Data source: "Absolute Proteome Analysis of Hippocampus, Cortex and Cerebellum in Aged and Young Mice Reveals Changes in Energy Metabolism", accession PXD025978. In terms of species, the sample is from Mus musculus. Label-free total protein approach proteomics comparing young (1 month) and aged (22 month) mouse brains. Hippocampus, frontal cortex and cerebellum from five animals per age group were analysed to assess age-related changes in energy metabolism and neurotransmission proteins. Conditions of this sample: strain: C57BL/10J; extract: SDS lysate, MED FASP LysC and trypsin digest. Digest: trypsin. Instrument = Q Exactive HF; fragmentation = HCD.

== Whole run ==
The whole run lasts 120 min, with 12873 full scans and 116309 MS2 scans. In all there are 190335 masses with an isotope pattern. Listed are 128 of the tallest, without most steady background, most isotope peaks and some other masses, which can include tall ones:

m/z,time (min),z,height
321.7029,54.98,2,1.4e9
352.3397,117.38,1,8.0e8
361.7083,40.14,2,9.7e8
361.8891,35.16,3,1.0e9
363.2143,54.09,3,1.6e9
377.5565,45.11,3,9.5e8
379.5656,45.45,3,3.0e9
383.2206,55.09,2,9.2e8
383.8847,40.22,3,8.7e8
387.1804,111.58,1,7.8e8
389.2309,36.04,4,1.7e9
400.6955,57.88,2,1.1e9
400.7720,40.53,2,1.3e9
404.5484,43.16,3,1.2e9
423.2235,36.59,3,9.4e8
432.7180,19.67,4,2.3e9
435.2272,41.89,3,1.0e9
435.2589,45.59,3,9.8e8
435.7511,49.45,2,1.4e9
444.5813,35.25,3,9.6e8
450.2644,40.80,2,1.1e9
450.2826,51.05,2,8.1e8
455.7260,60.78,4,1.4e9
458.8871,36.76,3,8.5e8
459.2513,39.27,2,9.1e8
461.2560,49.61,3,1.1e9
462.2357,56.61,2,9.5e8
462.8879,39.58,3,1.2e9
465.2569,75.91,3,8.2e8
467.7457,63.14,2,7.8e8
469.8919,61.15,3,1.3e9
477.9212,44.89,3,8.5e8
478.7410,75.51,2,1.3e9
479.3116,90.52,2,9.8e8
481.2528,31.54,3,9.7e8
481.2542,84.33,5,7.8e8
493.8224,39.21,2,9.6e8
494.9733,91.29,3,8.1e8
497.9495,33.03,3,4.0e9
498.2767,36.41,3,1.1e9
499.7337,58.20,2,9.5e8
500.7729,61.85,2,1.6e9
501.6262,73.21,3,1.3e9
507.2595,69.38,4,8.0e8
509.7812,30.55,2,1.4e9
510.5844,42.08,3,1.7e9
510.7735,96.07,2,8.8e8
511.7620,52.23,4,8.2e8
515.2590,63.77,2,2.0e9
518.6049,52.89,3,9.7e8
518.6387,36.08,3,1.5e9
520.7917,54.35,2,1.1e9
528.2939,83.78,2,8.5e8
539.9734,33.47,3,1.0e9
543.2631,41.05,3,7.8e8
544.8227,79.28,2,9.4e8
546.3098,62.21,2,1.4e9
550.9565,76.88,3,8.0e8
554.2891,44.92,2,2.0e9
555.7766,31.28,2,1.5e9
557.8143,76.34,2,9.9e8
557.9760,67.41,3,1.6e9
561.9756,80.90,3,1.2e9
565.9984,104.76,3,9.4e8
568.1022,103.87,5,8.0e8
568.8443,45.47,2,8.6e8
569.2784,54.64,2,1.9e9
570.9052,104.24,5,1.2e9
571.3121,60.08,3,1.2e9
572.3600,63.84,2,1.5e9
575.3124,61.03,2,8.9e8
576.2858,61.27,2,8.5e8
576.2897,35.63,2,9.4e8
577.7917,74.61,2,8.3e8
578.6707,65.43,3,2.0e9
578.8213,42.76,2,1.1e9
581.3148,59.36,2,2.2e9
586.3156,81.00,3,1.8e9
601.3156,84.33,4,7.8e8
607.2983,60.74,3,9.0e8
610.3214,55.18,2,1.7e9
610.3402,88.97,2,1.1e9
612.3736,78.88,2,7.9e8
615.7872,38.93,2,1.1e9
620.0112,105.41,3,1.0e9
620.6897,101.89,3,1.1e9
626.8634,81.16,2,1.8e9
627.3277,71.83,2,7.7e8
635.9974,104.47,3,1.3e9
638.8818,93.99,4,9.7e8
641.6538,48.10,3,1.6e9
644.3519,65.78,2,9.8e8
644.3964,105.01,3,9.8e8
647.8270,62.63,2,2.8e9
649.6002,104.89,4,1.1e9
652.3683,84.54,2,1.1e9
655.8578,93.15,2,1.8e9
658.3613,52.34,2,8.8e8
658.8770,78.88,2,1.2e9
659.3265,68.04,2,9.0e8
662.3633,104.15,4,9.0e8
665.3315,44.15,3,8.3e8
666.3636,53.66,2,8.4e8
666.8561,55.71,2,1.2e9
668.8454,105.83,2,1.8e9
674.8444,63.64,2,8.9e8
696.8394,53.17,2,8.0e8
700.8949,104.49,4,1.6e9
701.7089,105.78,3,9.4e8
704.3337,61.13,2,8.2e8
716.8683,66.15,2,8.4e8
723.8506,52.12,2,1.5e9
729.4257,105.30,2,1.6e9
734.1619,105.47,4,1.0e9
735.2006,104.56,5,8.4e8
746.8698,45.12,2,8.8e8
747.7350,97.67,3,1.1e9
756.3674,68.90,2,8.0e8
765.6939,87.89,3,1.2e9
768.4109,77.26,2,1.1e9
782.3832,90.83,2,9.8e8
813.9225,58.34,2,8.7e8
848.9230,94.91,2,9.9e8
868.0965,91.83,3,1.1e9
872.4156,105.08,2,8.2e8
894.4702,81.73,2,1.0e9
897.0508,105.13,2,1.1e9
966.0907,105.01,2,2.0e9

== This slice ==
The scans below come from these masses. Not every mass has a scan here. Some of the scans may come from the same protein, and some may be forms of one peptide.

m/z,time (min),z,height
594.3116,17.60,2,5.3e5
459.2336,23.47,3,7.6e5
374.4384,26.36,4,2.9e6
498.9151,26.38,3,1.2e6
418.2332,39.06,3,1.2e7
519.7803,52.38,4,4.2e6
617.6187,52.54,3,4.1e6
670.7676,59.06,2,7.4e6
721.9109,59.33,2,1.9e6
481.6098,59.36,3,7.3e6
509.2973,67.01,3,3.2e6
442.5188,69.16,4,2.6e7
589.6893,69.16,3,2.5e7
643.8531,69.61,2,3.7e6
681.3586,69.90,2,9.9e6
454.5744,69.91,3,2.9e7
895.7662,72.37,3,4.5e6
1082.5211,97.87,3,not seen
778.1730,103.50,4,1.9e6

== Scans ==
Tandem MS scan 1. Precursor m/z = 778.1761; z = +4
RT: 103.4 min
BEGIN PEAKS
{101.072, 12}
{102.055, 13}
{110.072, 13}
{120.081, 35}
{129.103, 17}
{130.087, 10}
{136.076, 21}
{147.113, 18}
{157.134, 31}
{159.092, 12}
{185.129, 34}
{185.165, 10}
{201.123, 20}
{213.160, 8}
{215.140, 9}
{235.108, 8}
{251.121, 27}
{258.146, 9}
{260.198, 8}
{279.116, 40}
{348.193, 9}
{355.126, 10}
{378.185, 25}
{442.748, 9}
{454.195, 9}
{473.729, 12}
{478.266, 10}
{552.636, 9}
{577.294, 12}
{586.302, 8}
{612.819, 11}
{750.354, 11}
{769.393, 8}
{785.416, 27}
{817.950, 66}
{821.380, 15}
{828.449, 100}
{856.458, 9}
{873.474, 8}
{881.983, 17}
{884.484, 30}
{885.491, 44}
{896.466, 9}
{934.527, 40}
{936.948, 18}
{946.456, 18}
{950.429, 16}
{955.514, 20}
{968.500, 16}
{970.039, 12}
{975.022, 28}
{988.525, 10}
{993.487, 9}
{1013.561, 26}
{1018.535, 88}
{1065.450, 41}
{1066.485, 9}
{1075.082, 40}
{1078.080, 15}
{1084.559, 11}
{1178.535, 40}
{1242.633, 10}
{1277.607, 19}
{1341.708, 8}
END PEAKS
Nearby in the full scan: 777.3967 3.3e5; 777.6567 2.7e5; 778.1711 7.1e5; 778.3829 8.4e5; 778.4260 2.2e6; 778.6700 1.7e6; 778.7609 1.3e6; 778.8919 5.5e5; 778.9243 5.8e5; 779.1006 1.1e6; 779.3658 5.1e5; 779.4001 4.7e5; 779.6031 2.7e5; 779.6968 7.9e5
Ions assigned: 828.45 -> y13++, 934.53 -> y15++, 884.48 -> b8, 785.42 -> b7, 1013.56 -> y17++, 955.51 -> b9, 201.12 -> a2, 147.11 -> y1, 129.10 -> y1-H2O, 1078.08 -> y18++, 102.06 -> immonium E, 159.09 -> immonium W, 101.07 -> immonium Q, 577.29 -> b11-H2O++, 970.04 -> y16++, 612.82 -> b12-H2O++, 1084.56 -> b10, 1242.63 -> b12, 988.53 -> b26+++, 130.09 -> y1-NH3, 478.27 -> b9++, 442.75 -> b8++, 258.15 -> a3, 552.64 -> y13+++, 260.20 -> y2, 586.30 -> b11++, 1341.71 -> b13
Top hit: DIGRLTEVAESAVIPQWQRQELQTTLK
Conf.: 90%
Other contenders: -
Protein: Alanine--tRNA ligase, mitochondrial (Aars2, Q14CH7)

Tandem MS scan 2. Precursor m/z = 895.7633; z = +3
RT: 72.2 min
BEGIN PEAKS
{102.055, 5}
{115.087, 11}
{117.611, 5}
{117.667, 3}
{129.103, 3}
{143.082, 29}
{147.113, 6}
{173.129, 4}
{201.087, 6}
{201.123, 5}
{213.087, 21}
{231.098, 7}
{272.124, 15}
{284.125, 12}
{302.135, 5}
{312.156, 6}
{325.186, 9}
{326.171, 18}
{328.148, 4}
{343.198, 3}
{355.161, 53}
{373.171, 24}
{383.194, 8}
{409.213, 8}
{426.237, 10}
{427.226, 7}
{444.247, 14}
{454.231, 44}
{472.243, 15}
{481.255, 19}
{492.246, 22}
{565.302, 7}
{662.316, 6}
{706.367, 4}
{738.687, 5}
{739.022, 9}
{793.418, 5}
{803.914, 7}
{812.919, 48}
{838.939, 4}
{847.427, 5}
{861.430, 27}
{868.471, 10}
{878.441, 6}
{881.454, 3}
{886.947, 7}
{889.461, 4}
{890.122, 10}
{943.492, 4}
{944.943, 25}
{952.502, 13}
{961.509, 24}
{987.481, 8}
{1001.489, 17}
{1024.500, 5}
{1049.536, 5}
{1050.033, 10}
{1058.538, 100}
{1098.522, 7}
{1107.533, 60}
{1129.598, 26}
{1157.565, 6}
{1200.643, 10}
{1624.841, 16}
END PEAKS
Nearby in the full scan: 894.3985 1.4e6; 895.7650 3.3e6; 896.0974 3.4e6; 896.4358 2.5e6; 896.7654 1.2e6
Ions assigned: 1058.54 -> y21-H3PO4++, 1107.53 -> y21++, 355.16 -> b4-H2O, 812.92 -> y16++, 454.23 -> b5-H2O, 143.08 -> b2, 1129.60 -> y11, 944.94 -> y18++, 961.51 -> y9, 373.17 -> b4, 213.09 -> int. PD, 481.26 -> y9++, 326.17 -> int. PDL, 1001.49 -> y19++, 1624.84 -> y16, 472.24 -> b5, 272.12 -> b3, 444.25 -> a5, 952.50 -> y19-H3PO4++, 284.13 -> int. AET-H2O, 115.09 -> a2, 1200.64 -> y12, 803.91 -> y16-H2O++, 565.30 -> y11++, 1098.52 -> y21-H2O++, 231.10 -> int. ET, 312.16 -> int. VPD, 201.09 -> int. AE, 147.11 -> y1, 793.42 -> y7, 102.06 -> immonium E, 201.12 -> int. TV, 847.43 -> y8-NH3, 302.14 -> int. AET, 173.13 -> int. TV-CO, 328.15 -> int. PTE, 943.49 -> y9-H2O, 129.10 -> y1-H2O
Top hit: AAETVPDLPS(+79.97)PPTEAPAPASNTSTRK
Conf.: 98%
Other contenders: -
Protein: TOM1-like protein 2 (Tom1l2, Q5SRX1)

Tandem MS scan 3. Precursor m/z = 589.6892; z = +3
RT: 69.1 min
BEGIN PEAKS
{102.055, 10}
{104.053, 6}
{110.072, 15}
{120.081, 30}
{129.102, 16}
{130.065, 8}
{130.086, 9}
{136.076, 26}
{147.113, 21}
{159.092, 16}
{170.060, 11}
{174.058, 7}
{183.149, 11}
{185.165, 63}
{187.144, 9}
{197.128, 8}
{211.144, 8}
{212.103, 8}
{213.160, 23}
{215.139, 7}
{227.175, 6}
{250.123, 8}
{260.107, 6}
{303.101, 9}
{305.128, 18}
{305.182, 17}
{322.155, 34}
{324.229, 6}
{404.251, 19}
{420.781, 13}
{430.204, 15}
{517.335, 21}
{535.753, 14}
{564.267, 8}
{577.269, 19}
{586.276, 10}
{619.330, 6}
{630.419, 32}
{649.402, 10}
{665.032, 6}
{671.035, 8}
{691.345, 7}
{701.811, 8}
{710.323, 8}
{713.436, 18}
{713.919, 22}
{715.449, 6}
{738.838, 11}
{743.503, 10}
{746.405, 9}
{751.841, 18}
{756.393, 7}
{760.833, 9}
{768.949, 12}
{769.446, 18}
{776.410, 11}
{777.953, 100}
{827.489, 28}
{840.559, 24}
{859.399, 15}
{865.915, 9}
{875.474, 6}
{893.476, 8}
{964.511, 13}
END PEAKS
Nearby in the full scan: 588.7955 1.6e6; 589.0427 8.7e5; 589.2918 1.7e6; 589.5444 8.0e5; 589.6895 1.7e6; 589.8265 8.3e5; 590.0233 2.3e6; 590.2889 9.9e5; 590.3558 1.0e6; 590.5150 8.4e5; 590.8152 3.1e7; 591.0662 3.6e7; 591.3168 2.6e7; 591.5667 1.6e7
Ions assigned: 777.95 -> y13++, 185.17 -> a2, 827.49 -> y14++, 213.16 -> b2, 147.11 -> y1, 769.45 -> y13-H2O++ isotope, 713.44 -> y12++, 129.10 -> y1-H2O, 768.95 -> y13-H2O++, 649.40 -> y11++, 102.06 -> immonium E, 130.09 -> y1-NH3, 715.45 -> y6
Top hit: LVEQLRIEAGIERIK
Conf.: 90%
Other contenders: -
Protein: Guanine nucleotide-binding protein G(I)/G(S)/G(O) subunit gamma-7 (Gng7, Q61016)

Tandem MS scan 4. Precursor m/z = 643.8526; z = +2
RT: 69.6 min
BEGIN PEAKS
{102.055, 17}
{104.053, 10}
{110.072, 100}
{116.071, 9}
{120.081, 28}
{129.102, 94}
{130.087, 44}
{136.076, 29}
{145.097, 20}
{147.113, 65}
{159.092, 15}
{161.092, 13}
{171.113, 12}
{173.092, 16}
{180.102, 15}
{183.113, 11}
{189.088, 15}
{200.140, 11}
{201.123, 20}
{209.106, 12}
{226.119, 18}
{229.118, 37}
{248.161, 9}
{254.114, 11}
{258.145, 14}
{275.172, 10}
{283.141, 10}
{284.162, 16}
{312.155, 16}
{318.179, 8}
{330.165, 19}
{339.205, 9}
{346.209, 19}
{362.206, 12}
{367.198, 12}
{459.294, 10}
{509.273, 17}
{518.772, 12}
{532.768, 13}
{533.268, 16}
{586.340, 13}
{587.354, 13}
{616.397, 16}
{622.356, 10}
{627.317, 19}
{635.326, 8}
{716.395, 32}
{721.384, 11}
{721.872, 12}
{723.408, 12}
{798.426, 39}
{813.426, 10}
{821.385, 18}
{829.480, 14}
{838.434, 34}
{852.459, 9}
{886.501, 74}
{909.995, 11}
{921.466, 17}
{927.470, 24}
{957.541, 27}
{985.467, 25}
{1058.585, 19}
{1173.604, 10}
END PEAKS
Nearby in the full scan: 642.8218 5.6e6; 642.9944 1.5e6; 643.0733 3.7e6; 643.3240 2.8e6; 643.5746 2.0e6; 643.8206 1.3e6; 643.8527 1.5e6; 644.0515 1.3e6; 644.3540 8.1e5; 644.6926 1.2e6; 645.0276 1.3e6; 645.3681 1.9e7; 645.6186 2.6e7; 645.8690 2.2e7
Ions assigned: 129.10 -> y1-H2O, 886.50 -> y8, 147.11 -> y1, 130.09 -> y1-NH3, 229.12 -> b2, 716.40 -> y6, 957.54 -> y9, 201.12 -> a2, 1058.59 -> y10, 330.17 -> b3, 346.21 -> y3, 102.06 -> immonium E, 312.16 -> b3-H2O, 829.48 -> y7, 258.15 -> y2-NH3, 587.35 -> y5, 459.29 -> y4, 1173.60 -> y11, 275.17 -> y2
Top hit: LDTAGLEQLAQK
Conf.: 99%
Other contenders: -
Protein: Alanine--tRNA ligase, mitochondrial (Aars2, Q14CH7)
Apparently also in the isolation window: STLM(+15.99)DTLFNTK/2 at m/z 643.82, with 189.09 -> b2, 248.16 -> y2, 362.21 -> y3, 509.27 -> y4, 622.36 -> y5, 723.41 -> y6, 838.43 -> y7, 985.47 -> y8

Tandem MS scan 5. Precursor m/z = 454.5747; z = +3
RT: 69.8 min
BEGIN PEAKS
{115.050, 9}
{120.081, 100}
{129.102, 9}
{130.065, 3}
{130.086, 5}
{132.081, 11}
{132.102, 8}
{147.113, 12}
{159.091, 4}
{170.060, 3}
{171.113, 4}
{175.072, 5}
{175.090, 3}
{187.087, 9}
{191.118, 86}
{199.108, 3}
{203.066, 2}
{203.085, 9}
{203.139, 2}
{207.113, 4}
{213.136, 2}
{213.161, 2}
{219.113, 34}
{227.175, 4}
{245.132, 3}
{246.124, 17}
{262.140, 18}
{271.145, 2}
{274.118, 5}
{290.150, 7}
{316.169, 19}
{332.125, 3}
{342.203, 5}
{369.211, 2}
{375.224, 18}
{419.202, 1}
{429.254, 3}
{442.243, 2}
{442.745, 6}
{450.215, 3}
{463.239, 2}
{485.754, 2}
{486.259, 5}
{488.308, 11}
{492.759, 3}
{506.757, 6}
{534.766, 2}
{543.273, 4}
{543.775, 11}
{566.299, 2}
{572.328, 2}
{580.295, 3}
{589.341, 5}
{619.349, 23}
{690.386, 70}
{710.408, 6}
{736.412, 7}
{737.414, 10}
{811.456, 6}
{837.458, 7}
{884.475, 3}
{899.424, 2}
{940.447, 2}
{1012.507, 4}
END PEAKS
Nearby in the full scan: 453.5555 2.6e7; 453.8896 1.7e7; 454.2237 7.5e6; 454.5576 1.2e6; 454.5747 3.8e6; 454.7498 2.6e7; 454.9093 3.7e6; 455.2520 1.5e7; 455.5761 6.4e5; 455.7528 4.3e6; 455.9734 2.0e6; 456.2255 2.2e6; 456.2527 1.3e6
Ions assigned: 120.08 -> immonium F, 132.10 -> y1, 506.76 -> b9++, 1012.51 -> b9, 450.22 -> b8++, 580.30 -> b10++, 203.14 -> y2, 899.42 -> b8
Top hit: KPERSDDALFAL
Conf.: 90%
Other contenders: -
Protein: TOM1-like protein 2 (Tom1l2, Q5SRX1)
Apparently also in the isolation window: AFAMIIDK/2 at m/z 454.75, with 147.11 -> y1, 219.11 -> b2, 262.14 -> y2, 290.15 -> b3, 375.22 -> y3, 488.31 -> y4, 619.35 -> y5, 690.39 -> y6, 837.46 -> y7

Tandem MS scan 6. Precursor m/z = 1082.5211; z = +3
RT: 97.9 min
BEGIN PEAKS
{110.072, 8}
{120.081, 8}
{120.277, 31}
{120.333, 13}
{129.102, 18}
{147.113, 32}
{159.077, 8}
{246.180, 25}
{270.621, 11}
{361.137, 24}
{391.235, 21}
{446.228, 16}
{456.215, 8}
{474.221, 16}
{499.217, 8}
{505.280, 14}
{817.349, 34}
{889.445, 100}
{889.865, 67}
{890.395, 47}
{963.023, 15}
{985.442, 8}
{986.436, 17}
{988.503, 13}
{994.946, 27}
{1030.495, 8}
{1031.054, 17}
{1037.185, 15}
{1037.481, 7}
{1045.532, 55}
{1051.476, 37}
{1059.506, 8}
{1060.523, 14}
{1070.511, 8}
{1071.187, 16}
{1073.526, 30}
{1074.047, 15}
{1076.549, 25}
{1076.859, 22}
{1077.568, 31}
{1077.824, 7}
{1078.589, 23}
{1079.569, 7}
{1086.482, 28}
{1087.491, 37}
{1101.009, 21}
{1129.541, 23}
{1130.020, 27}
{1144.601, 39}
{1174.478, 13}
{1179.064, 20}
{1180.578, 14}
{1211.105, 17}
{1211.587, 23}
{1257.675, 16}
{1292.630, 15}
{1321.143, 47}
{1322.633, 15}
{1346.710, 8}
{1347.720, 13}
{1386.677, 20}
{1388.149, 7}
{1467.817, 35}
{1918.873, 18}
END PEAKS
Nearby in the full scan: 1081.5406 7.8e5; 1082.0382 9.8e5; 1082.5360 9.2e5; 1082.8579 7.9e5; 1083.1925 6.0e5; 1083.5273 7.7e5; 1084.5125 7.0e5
Ions assigned: 889.45 -> y8, 889.87 -> b16++, 1045.53 -> y10, 1321.14 -> y24++, 1144.60 -> y11, 1051.48 -> b19++, 1467.82 -> y14, 147.11 -> y1, 994.95 -> b18++, 361.14 -> b4, 1129.54 -> b21++, 1076.86 -> p-NH3+++, 1101.01 -> b20++, 391.24 -> y3, 1386.68 -> y25++, 1179.06 -> b22++, 129.10 -> y1-H2O, 1031.05 -> y19++, 1211.11 -> y22++, 986.44 -> b18-NH3++, 474.22 -> b5, 446.23 -> a5, 1257.68 -> y12, 1292.63 -> y23++, 505.28 -> y4, 988.50 -> y9, 159.08 -> b2, 499.22 -> int. PASEN, 120.08 -> immonium F, 456.22 -> b5-H2O, 110.07 -> immonium H
Top hit: ASSDLMGYCEQHARNDPLLVGVPASENPFK
Conf.: 99%
Other contenders: -
Protein: Guanine nucleotide-binding protein G(I)/G(S)/G(O) subunit gamma-7 (Gng7, Q61016)

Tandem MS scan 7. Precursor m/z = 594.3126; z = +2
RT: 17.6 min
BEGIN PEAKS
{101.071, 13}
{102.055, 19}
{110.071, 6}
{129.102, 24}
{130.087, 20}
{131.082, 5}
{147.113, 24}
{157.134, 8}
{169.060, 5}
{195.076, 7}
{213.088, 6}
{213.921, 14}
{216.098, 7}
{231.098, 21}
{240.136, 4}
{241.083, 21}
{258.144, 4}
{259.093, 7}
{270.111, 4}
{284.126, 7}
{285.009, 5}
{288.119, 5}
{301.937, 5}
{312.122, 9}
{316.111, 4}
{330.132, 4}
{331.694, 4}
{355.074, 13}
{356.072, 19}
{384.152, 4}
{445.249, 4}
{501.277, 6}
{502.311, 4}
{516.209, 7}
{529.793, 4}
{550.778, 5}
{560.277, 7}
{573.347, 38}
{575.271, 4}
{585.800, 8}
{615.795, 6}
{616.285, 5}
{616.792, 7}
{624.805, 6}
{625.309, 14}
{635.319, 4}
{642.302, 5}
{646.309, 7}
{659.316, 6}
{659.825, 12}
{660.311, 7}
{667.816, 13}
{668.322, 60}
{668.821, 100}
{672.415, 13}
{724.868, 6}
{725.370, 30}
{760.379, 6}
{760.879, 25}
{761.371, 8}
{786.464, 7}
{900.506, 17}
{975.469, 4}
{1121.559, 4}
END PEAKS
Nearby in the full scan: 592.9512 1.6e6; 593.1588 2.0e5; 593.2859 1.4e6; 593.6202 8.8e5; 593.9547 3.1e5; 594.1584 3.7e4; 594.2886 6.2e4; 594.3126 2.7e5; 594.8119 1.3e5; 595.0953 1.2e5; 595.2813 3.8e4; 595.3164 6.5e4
Ions assigned: 573.35 -> y5, 147.11 -> y1, 129.10 -> y1-H2O, 130.09 -> y1-NH3, 102.06 -> a1, 900.51 -> y8, 101.07 -> immonium Q, 672.42 -> y6, 585.80 -> p-NH3++, 786.46 -> y7, 516.21 -> b5, 501.28 -> y9++, 288.12 -> b3, 169.06 -> b2-H2O, 529.79 -> y10++, 502.31 -> y4, 384.15 -> b4-H2O, 270.11 -> b3-H2O
Top hit: (+42.01)-SGTNNVAQARK
Conf.: 99%
Other contenders: -
Protein: Guanine nucleotide-binding protein G(I)/G(S)/G(O) subunit gamma-7 (Gng7, Q61016)

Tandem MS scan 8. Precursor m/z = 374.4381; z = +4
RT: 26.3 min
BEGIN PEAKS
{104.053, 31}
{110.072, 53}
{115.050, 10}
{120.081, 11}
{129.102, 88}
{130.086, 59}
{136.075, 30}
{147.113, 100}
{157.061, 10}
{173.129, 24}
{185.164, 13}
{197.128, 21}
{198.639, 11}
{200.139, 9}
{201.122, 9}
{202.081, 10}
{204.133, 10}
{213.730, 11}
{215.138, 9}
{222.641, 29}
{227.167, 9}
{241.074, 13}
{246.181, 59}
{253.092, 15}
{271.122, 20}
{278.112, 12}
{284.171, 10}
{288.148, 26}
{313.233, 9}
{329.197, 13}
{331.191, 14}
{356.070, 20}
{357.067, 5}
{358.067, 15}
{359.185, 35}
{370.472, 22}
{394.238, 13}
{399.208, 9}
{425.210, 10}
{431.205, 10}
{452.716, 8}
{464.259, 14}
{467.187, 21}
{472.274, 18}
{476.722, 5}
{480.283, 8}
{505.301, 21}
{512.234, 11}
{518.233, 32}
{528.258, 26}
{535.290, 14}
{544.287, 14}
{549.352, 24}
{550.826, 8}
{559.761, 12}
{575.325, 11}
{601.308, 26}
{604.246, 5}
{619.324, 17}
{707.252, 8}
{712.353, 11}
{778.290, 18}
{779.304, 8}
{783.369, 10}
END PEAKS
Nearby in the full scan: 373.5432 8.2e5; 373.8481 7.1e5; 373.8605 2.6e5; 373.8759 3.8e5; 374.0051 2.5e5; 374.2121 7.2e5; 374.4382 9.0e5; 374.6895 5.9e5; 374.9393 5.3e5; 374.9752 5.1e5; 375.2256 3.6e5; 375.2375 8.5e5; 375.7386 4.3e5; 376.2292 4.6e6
Ions assigned: 147.11 -> y1, 129.10 -> y1-H2O, 130.09 -> y1-NH3, 246.18 -> y2, 110.07 -> immonium H, 359.19 -> b3, 518.23 -> b9++, 104.05 -> immonium M, 288.15 -> b2, 467.19 -> int. HDVD, 271.12 -> b2-NH3, 472.27 -> b4, 253.09 -> int. HD, 331.19 -> a3, 241.07 -> int. CH, 512.23 -> y9++, 712.35 -> y6, 783.37 -> b7, 425.21 -> y7++, 476.72 -> y8++
Top hit: MRALACHHDVDVK
Conf.: 99%
Other contenders: -
Protein: Armadillo repeat-containing protein 10 (Armc10, Q9D0L7)

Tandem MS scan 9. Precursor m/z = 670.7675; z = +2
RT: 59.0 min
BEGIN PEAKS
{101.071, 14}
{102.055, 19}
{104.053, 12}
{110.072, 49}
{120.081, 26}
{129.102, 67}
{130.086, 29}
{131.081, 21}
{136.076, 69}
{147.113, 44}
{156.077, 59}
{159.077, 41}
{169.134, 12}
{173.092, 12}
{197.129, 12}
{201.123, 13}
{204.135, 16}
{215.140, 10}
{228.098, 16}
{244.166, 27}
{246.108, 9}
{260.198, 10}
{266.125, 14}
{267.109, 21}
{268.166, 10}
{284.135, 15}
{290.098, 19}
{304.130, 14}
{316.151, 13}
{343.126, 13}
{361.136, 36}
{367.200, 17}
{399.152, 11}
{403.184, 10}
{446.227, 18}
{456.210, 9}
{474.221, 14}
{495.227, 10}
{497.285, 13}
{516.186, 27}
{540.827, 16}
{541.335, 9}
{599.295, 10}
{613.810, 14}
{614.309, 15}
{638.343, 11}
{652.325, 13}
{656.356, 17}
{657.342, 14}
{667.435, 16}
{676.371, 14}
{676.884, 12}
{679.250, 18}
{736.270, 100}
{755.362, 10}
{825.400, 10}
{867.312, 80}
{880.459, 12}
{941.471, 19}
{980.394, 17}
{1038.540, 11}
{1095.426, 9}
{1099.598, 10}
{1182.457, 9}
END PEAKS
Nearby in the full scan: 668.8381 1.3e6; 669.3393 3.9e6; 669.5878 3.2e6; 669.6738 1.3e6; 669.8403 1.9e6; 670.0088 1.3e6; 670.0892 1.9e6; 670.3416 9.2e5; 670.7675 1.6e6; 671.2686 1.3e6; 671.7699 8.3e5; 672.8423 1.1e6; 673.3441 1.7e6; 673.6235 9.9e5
Compared with scan 6, this peptide measures about 1905.02 Da lighter. Recurring here: scan 6's b2, b4 and b5.
Ions assigned: 736.27 -> y6, 867.31 -> y7, 136.08 -> immonium Y, 156.08 -> y1, 110.07 -> immonium H, 159.08 -> b2, 361.14 -> b4, 516.19 -> y4, 267.11 -> y2-NH3, 131.08 -> a2, 290.10 -> int. SSD, 102.06 -> immonium E, 446.23 -> a5, 679.25 -> y5, 980.39 -> y8, 228.10 -> b3-H2O, 284.14 -> y2, 474.22 -> b5, 266.13 -> y2-H2O, 101.07 -> immonium Q, 343.13 -> b4-H2O, 316.15 -> int. SDL, 104.05 -> immonium M, 403.18 -> int. SSDL, 1182.46 -> y10, 246.11 -> b3, 456.21 -> b5-H2O, 1095.43 -> y9
Top hit: ASSDLMGYCEQH
Conf.: 99%
Other contenders: -
Protein: Guanine nucleotide-binding protein G(I)/G(S)/G(O) subunit gamma-7 (Gng7, Q61016)

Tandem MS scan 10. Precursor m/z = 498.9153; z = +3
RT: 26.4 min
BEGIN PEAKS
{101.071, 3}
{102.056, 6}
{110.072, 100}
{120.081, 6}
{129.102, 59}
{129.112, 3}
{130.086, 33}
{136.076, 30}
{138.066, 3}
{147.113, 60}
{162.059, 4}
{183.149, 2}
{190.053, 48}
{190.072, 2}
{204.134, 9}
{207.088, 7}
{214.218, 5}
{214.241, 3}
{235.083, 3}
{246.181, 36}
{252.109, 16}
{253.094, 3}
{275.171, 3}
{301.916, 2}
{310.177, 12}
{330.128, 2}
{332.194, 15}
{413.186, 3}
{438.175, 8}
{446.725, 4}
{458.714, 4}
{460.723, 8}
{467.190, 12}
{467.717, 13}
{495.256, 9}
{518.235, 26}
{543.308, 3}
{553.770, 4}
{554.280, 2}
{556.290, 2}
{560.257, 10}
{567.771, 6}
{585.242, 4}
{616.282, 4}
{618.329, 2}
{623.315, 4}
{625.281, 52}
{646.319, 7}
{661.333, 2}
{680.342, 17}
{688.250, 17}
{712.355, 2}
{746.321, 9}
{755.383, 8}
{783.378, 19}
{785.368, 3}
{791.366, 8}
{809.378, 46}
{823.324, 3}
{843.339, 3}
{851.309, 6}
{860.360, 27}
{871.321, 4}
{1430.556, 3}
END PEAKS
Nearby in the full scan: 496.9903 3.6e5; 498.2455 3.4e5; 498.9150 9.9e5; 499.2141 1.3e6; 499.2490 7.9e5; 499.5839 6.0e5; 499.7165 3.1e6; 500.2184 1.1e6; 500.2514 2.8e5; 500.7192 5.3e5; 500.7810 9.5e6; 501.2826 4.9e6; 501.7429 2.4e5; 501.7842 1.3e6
Same neutral mass as scan 8, at another charge and at about the same time. Recurring here: that scan's b7, b9++, y1, y2 and y6.
Ions assigned: 110.07 -> immonium H, 147.11 -> y1, 129.10 -> y1-H2O, 625.28 -> b11++, 246.18 -> y2, 130.09 -> y1-NH3, 518.24 -> b9++, 783.38 -> b7, 467.72 -> y8-H2O++, 467.19 -> int. HDVD, 755.38 -> a7, 460.72 -> b8++, 646.32 -> b6, 567.77 -> b10++, 616.28 -> b11-H2O++, 129.11 -> immonium R, 253.09 -> int. HD, 543.31 -> b5, 330.13 -> int. DVD, 712.36 -> y6
Top hit: MRALACHHDVDVK
Conf.: 99%
Other contenders: -
Protein: Armadillo repeat-containing protein 10 (Armc10, Q9D0L7)

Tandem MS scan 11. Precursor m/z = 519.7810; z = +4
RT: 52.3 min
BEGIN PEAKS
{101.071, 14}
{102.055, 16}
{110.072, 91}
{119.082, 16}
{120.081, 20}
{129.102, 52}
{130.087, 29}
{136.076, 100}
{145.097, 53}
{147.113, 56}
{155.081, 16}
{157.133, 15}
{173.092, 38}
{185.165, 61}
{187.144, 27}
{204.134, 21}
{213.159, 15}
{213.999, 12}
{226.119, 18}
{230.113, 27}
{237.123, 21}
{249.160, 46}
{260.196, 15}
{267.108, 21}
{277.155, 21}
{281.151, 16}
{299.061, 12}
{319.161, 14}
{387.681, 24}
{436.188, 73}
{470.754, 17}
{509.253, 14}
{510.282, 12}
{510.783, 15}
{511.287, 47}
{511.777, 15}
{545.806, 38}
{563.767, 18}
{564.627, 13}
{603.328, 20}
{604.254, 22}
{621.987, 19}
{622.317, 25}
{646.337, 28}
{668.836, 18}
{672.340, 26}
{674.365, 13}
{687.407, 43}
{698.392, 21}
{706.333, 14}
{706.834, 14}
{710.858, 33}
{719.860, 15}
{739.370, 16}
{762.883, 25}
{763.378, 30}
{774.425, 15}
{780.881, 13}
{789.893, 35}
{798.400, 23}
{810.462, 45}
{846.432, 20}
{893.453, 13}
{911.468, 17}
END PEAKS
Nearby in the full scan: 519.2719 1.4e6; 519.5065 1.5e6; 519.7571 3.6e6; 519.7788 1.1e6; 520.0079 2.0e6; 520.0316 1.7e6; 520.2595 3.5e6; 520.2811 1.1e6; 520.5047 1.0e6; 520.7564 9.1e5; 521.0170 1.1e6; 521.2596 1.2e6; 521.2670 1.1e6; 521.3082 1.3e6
Ions assigned: 110.07 -> immonium H, 185.17 -> a2, 147.11 -> y1, 129.10 -> y1-H2O, 789.89 -> y14++, 130.09 -> y1-NH3, 230.11 -> y5-H2O++, 622.32 -> y17+++ isotope, 204.13 -> y2, 846.43 -> y15++, 621.99 -> y17+++, 739.37 -> y13++, 213.16 -> b2, 319.16 -> y3, 780.88 -> y14-H2O++, 564.63 -> y15+++
Top hit: VITALTHRPWSLSHTGDGK
Conf.: 85%
Other contenders: -
Protein: Glycerophosphodiester phosphodiesterase 1 (Gde1, Q9JL56)

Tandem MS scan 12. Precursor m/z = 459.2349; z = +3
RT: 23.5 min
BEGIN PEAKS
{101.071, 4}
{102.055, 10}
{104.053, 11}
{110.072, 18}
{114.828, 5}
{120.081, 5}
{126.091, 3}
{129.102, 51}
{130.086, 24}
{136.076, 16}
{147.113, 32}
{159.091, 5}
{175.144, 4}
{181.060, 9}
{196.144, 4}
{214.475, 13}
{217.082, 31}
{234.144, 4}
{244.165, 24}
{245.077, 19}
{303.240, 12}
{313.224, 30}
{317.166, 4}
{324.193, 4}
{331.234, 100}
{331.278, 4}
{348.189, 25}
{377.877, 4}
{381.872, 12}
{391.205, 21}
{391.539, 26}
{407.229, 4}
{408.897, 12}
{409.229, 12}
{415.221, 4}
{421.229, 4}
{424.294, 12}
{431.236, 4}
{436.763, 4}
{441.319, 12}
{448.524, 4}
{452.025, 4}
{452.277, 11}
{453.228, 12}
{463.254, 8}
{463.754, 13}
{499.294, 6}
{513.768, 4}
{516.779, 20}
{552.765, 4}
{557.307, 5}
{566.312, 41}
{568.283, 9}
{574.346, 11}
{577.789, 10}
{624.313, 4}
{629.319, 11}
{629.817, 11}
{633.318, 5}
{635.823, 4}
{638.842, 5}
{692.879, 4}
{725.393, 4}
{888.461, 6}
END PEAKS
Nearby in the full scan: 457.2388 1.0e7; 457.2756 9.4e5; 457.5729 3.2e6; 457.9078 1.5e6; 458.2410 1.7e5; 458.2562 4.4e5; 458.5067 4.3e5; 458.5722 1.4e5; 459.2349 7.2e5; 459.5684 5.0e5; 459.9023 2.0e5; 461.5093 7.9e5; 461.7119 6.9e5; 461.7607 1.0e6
Ions assigned: 129.10 -> y1-H2O, 566.31 -> y9++, 147.11 -> y1, 217.08 -> a2, 244.17 -> y2, 130.09 -> y1-NH3, 516.78 -> y8++, 245.08 -> b2, 136.08 -> immonium Y, 453.23 -> p-H2O+++, 102.06 -> immonium E, 557.31 -> y9-H2O++, 633.32 -> y5, 377.88 -> y9+++, 407.23 -> y3, 317.17 -> y5++
Top hit: DEVDRKPEYPK
Conf.: 99%
Other contenders: -
Protein: Cleavage stimulation factor subunit 3 (Cstf3, Q99LI7)

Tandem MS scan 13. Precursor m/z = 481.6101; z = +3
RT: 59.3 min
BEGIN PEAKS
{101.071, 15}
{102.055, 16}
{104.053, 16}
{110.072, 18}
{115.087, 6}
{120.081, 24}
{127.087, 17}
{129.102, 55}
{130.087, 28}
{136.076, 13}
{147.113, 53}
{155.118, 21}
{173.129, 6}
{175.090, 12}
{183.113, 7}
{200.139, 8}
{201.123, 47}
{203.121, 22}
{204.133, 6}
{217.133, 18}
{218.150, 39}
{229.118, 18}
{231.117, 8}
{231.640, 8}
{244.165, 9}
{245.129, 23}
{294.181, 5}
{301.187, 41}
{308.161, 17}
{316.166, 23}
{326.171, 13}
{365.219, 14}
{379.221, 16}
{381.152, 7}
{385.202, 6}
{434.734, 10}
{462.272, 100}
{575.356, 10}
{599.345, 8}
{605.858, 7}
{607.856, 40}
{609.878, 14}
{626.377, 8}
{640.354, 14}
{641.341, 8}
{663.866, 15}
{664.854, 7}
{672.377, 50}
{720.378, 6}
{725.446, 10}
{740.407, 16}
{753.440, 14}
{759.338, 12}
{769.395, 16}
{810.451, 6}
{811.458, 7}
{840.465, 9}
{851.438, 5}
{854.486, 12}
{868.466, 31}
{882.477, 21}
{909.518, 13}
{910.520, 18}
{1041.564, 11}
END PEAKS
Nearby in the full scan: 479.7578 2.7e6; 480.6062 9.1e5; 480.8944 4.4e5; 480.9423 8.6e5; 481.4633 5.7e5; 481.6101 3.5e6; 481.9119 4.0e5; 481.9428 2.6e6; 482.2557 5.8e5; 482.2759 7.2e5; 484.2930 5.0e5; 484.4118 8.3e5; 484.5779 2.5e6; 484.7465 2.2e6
Ions assigned: 462.27 -> y4, 129.10 -> y1-H2O, 147.11 -> y1, 672.38 -> y12++, 201.12 -> a2, 607.86 -> y11++, 218.15 -> y2, 868.47 -> b8, 130.09 -> y1-NH3, 120.08 -> immonium F, 316.17 -> int. PFA, 245.13 -> int. PF, 229.12 -> b2, 217.13 -> int. PF-CO, 102.06 -> immonium E, 740.41 -> b7, 663.87 -> y12-NH3++, 101.07 -> immonium Q, 365.22 -> y3, 434.73 -> b8++, 575.36 -> y5, 840.47 -> a8, 231.64 -> y4++, 599.35 -> y11-NH3++, 200.14 -> y2-H2O, 183.11 -> y3++, 851.44 -> b8-NH3
Top hit: VEGRLANQIPFAK
Conf.: 99%
Other contenders: -
Protein: Armadillo repeat-containing protein 10 (Armc10, Q9D0L7)

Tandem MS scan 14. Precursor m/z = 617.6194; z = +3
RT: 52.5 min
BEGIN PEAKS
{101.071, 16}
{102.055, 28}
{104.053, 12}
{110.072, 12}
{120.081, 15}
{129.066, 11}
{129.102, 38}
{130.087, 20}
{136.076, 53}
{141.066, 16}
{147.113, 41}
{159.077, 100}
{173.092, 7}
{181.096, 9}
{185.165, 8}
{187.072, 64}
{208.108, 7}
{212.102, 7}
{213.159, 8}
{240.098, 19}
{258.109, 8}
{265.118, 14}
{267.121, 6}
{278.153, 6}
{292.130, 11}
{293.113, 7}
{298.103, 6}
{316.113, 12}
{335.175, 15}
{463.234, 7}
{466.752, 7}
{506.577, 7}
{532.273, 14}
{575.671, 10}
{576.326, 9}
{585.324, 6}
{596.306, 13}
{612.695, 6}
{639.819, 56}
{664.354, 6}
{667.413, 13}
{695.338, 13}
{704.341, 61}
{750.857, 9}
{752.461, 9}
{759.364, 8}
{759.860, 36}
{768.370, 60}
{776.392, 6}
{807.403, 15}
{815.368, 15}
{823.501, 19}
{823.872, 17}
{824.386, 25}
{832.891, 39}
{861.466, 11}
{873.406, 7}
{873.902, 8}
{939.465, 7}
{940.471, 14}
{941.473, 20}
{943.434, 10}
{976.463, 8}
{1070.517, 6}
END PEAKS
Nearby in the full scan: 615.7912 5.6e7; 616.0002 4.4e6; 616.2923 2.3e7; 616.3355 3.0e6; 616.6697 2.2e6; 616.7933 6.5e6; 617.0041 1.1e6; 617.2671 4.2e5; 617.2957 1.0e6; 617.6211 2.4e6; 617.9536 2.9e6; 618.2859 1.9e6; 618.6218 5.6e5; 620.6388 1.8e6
Ions assigned: 159.08 -> a2, 187.07 -> b2, 704.34 -> y12++, 768.37 -> y13++, 639.82 -> y11++, 147.11 -> y1, 832.89 -> y14++, 129.10 -> y1-H2O, 759.86 -> y13-NH3++, 102.06 -> immonium E, 130.09 -> y1-NH3, 240.10 -> int. EQ-H2O, 101.07 -> immonium Q, 335.18 -> y3, 532.27 -> y9++, 695.34 -> y12-H2O++, 596.31 -> y10++, 316.11 -> b3, 104.05 -> immonium M, 258.11 -> int. EQ, 463.23 -> y4, 466.75 -> y8++, 776.39 -> y7, 298.10 -> b3-H2O, 278.15 -> y2
Top hit: DAEQESQMRAEIQGMK
Conf.: 99%
Other contenders: -
Protein: Guided entry of tail-anchored proteins factor 1 (Get1, Q8K0D7)

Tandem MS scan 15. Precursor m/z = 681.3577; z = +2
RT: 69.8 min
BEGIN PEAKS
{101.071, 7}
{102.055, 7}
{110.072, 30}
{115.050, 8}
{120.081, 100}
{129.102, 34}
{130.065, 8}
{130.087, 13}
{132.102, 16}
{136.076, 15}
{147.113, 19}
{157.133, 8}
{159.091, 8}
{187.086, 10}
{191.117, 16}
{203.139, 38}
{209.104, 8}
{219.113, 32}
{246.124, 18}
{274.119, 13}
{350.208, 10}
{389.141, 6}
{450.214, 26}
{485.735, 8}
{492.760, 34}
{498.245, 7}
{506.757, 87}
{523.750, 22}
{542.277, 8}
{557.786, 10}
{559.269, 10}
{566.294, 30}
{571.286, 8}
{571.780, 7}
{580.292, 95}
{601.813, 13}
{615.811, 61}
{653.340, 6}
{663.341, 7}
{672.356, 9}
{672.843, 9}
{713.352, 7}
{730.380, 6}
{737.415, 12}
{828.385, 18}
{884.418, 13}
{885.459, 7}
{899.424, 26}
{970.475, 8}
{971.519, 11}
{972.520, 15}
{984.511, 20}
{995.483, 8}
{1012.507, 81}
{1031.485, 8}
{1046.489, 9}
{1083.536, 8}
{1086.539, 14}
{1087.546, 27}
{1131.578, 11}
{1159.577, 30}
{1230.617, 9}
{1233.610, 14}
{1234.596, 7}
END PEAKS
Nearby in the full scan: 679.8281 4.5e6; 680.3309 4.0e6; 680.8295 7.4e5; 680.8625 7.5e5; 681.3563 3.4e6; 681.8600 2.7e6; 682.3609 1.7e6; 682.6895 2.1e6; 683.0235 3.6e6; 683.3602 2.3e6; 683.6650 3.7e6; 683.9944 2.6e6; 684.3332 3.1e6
The same neutral mass as scan 5, at another charge and at about the same time. The peaks in common include that scan's b8, b8++, b9, b9++, b10++, y1 and y2.
Ions assigned: 120.08 -> immonium F, 580.29 -> b10++, 506.76 -> b9++, 1012.51 -> b9, 615.81 -> b11++, 203.14 -> y2, 219.11 -> int. FA, 1159.58 -> b10, 899.42 -> b8, 450.21 -> b8++, 984.51 -> a9, 828.39 -> b7, 191.12 -> int. FA-CO, 132.10 -> y1, 1233.61 -> y11, 1131.58 -> a10, 350.21 -> y3, 1230.62 -> b11, 672.36 -> p-H2O++, 672.84 -> p-NH3++, 571.29 -> b10-H2O++, 995.48 -> b9-NH3, 713.35 -> b6, 498.25 -> b9-NH3++, 102.06 -> immonium E, 571.78 -> b10-NH3++
Top hit: KPERSDDALFAL
Conf.: 99%
Other contenders: -
Protein: TOM1-like protein 2 (Tom1l2, Q5SRX1)

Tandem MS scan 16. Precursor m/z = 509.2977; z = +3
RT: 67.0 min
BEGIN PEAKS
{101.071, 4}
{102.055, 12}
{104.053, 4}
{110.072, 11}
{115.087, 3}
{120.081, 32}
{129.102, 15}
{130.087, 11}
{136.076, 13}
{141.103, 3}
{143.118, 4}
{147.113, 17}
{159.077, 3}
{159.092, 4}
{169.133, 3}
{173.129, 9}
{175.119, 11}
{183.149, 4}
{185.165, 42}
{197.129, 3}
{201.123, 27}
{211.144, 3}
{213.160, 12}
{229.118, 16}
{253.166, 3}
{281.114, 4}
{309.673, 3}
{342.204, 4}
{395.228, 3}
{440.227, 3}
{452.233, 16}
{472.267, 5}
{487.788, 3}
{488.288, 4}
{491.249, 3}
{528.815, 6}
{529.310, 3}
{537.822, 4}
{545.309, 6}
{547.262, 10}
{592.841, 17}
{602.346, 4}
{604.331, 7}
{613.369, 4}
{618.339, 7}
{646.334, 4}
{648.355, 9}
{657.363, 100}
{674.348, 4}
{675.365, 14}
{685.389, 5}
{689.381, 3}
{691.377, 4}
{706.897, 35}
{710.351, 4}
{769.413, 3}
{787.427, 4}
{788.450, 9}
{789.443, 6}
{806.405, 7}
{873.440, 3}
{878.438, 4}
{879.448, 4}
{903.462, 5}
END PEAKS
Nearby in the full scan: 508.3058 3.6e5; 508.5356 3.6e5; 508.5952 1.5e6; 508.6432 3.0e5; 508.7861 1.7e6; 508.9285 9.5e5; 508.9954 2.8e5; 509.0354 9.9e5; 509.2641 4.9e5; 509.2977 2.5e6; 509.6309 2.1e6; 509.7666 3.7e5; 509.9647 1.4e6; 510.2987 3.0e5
Against scan 3, this peptide measures about 241.17 Da lighter. Recurring here: scan 3's b2. Shifted by that mass, divided by the ion's charge: scan 3's y11++ to 528.82 (y9++ here), y12++ to 592.84 (y10++ here), y13++ to 657.36 (y11++ here), y14++ to 706.90 (y12++ here).
Ions assigned: 657.36 -> y11++, 185.17 -> a2, 706.90 -> y12++, 592.84 -> y10++, 102.06 -> immonium E, 213.16 -> b2, 175.12 -> y1, 648.36 -> y11-H2O++, 528.82 -> y9++, 545.31 -> y5, 472.27 -> y8++, 101.07 -> immonium Q, 674.35 -> y6, 787.43 -> y7, 342.20 -> b3
Top hit: LVEQLRIEAGIER
Conf.: 99%
Other contenders: -
Protein: Guanine nucleotide-binding protein G(I)/G(S)/G(O) subunit gamma-7 (Gng7, Q61016)
Apparently also in the isolation window: DLLALEQSK/2 at m/z 508.79, with 147.11 -> y1, 229.12 -> b2, 491.25 -> y4, 604.33 -> y5, 675.37 -> y6, 788.45 -> y7

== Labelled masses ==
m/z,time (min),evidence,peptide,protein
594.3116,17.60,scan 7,(+42.01)-SGTNNVAQARK,Gng7
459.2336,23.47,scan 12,DEVDRKPEYPK,Cstf3
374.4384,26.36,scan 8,MRALACHHDVDVK,Armc10
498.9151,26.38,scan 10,MRALACHHDVDVK,Armc10
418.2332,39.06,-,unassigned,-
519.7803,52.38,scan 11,VITALTHRPWSLSHTGDGK,Gde1
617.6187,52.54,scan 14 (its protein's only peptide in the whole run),DAEQESQMRAEIQGMK,Get1 (rests on one peptide)
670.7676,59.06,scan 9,ASSDLMGYCEQH,Gng7
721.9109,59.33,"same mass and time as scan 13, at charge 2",VEGRLANQIPFAK,Armc10
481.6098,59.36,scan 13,VEGRLANQIPFAK,Armc10
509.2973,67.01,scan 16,LVEQLRIEAGIER,Gng7
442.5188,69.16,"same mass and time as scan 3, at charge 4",LVEQLRIEAGIERIK,Gng7
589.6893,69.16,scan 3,LVEQLRIEAGIERIK,Gng7
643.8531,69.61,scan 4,LDTAGLEQLAQK,Aars2
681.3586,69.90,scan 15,KPERSDDALFAL,Tom1l2
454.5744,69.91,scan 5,KPERSDDALFAL,Tom1l2
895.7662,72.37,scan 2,AAETVPDLPS(+79.97)PPTEAPAPASNTSTRK,Tom1l2
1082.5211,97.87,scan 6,ASSDLMGYCEQHARNDPLLVGVPASENPFK,Gng7
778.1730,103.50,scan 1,DIGRLTEVAESAVIPQWQRQELQTTLK,Aars2

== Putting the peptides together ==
- Scans 1 and 4: 2 peptides of Alanine--tRNA ligase, mitochondrial (Aars2, Q14CH7). These scans cover residues 459-470 and 818-844 of its 980 residues.
- Scans 2, 5 and 15: 2 peptides of TOM1-like protein 2 (Tom1l2, Q5SRX1). These scans cover residues 470-507 of its 507 residues.
- Scans 3, 6, 7, 9 and 16: 5 peptides of Guanine nucleotide-binding protein G(I)/G(S)/G(O) subunit gamma-7 (Gng7, Q61016). These scans cover residues 2-27 and 31-60 of its 68 residues.
- Scans 8, 10 and 13: 2 peptides of Armadillo repeat-containing protein 10 (Armc10, Q9D0L7). These scans cover residues 256-268 and 284-296 of its 306 residues.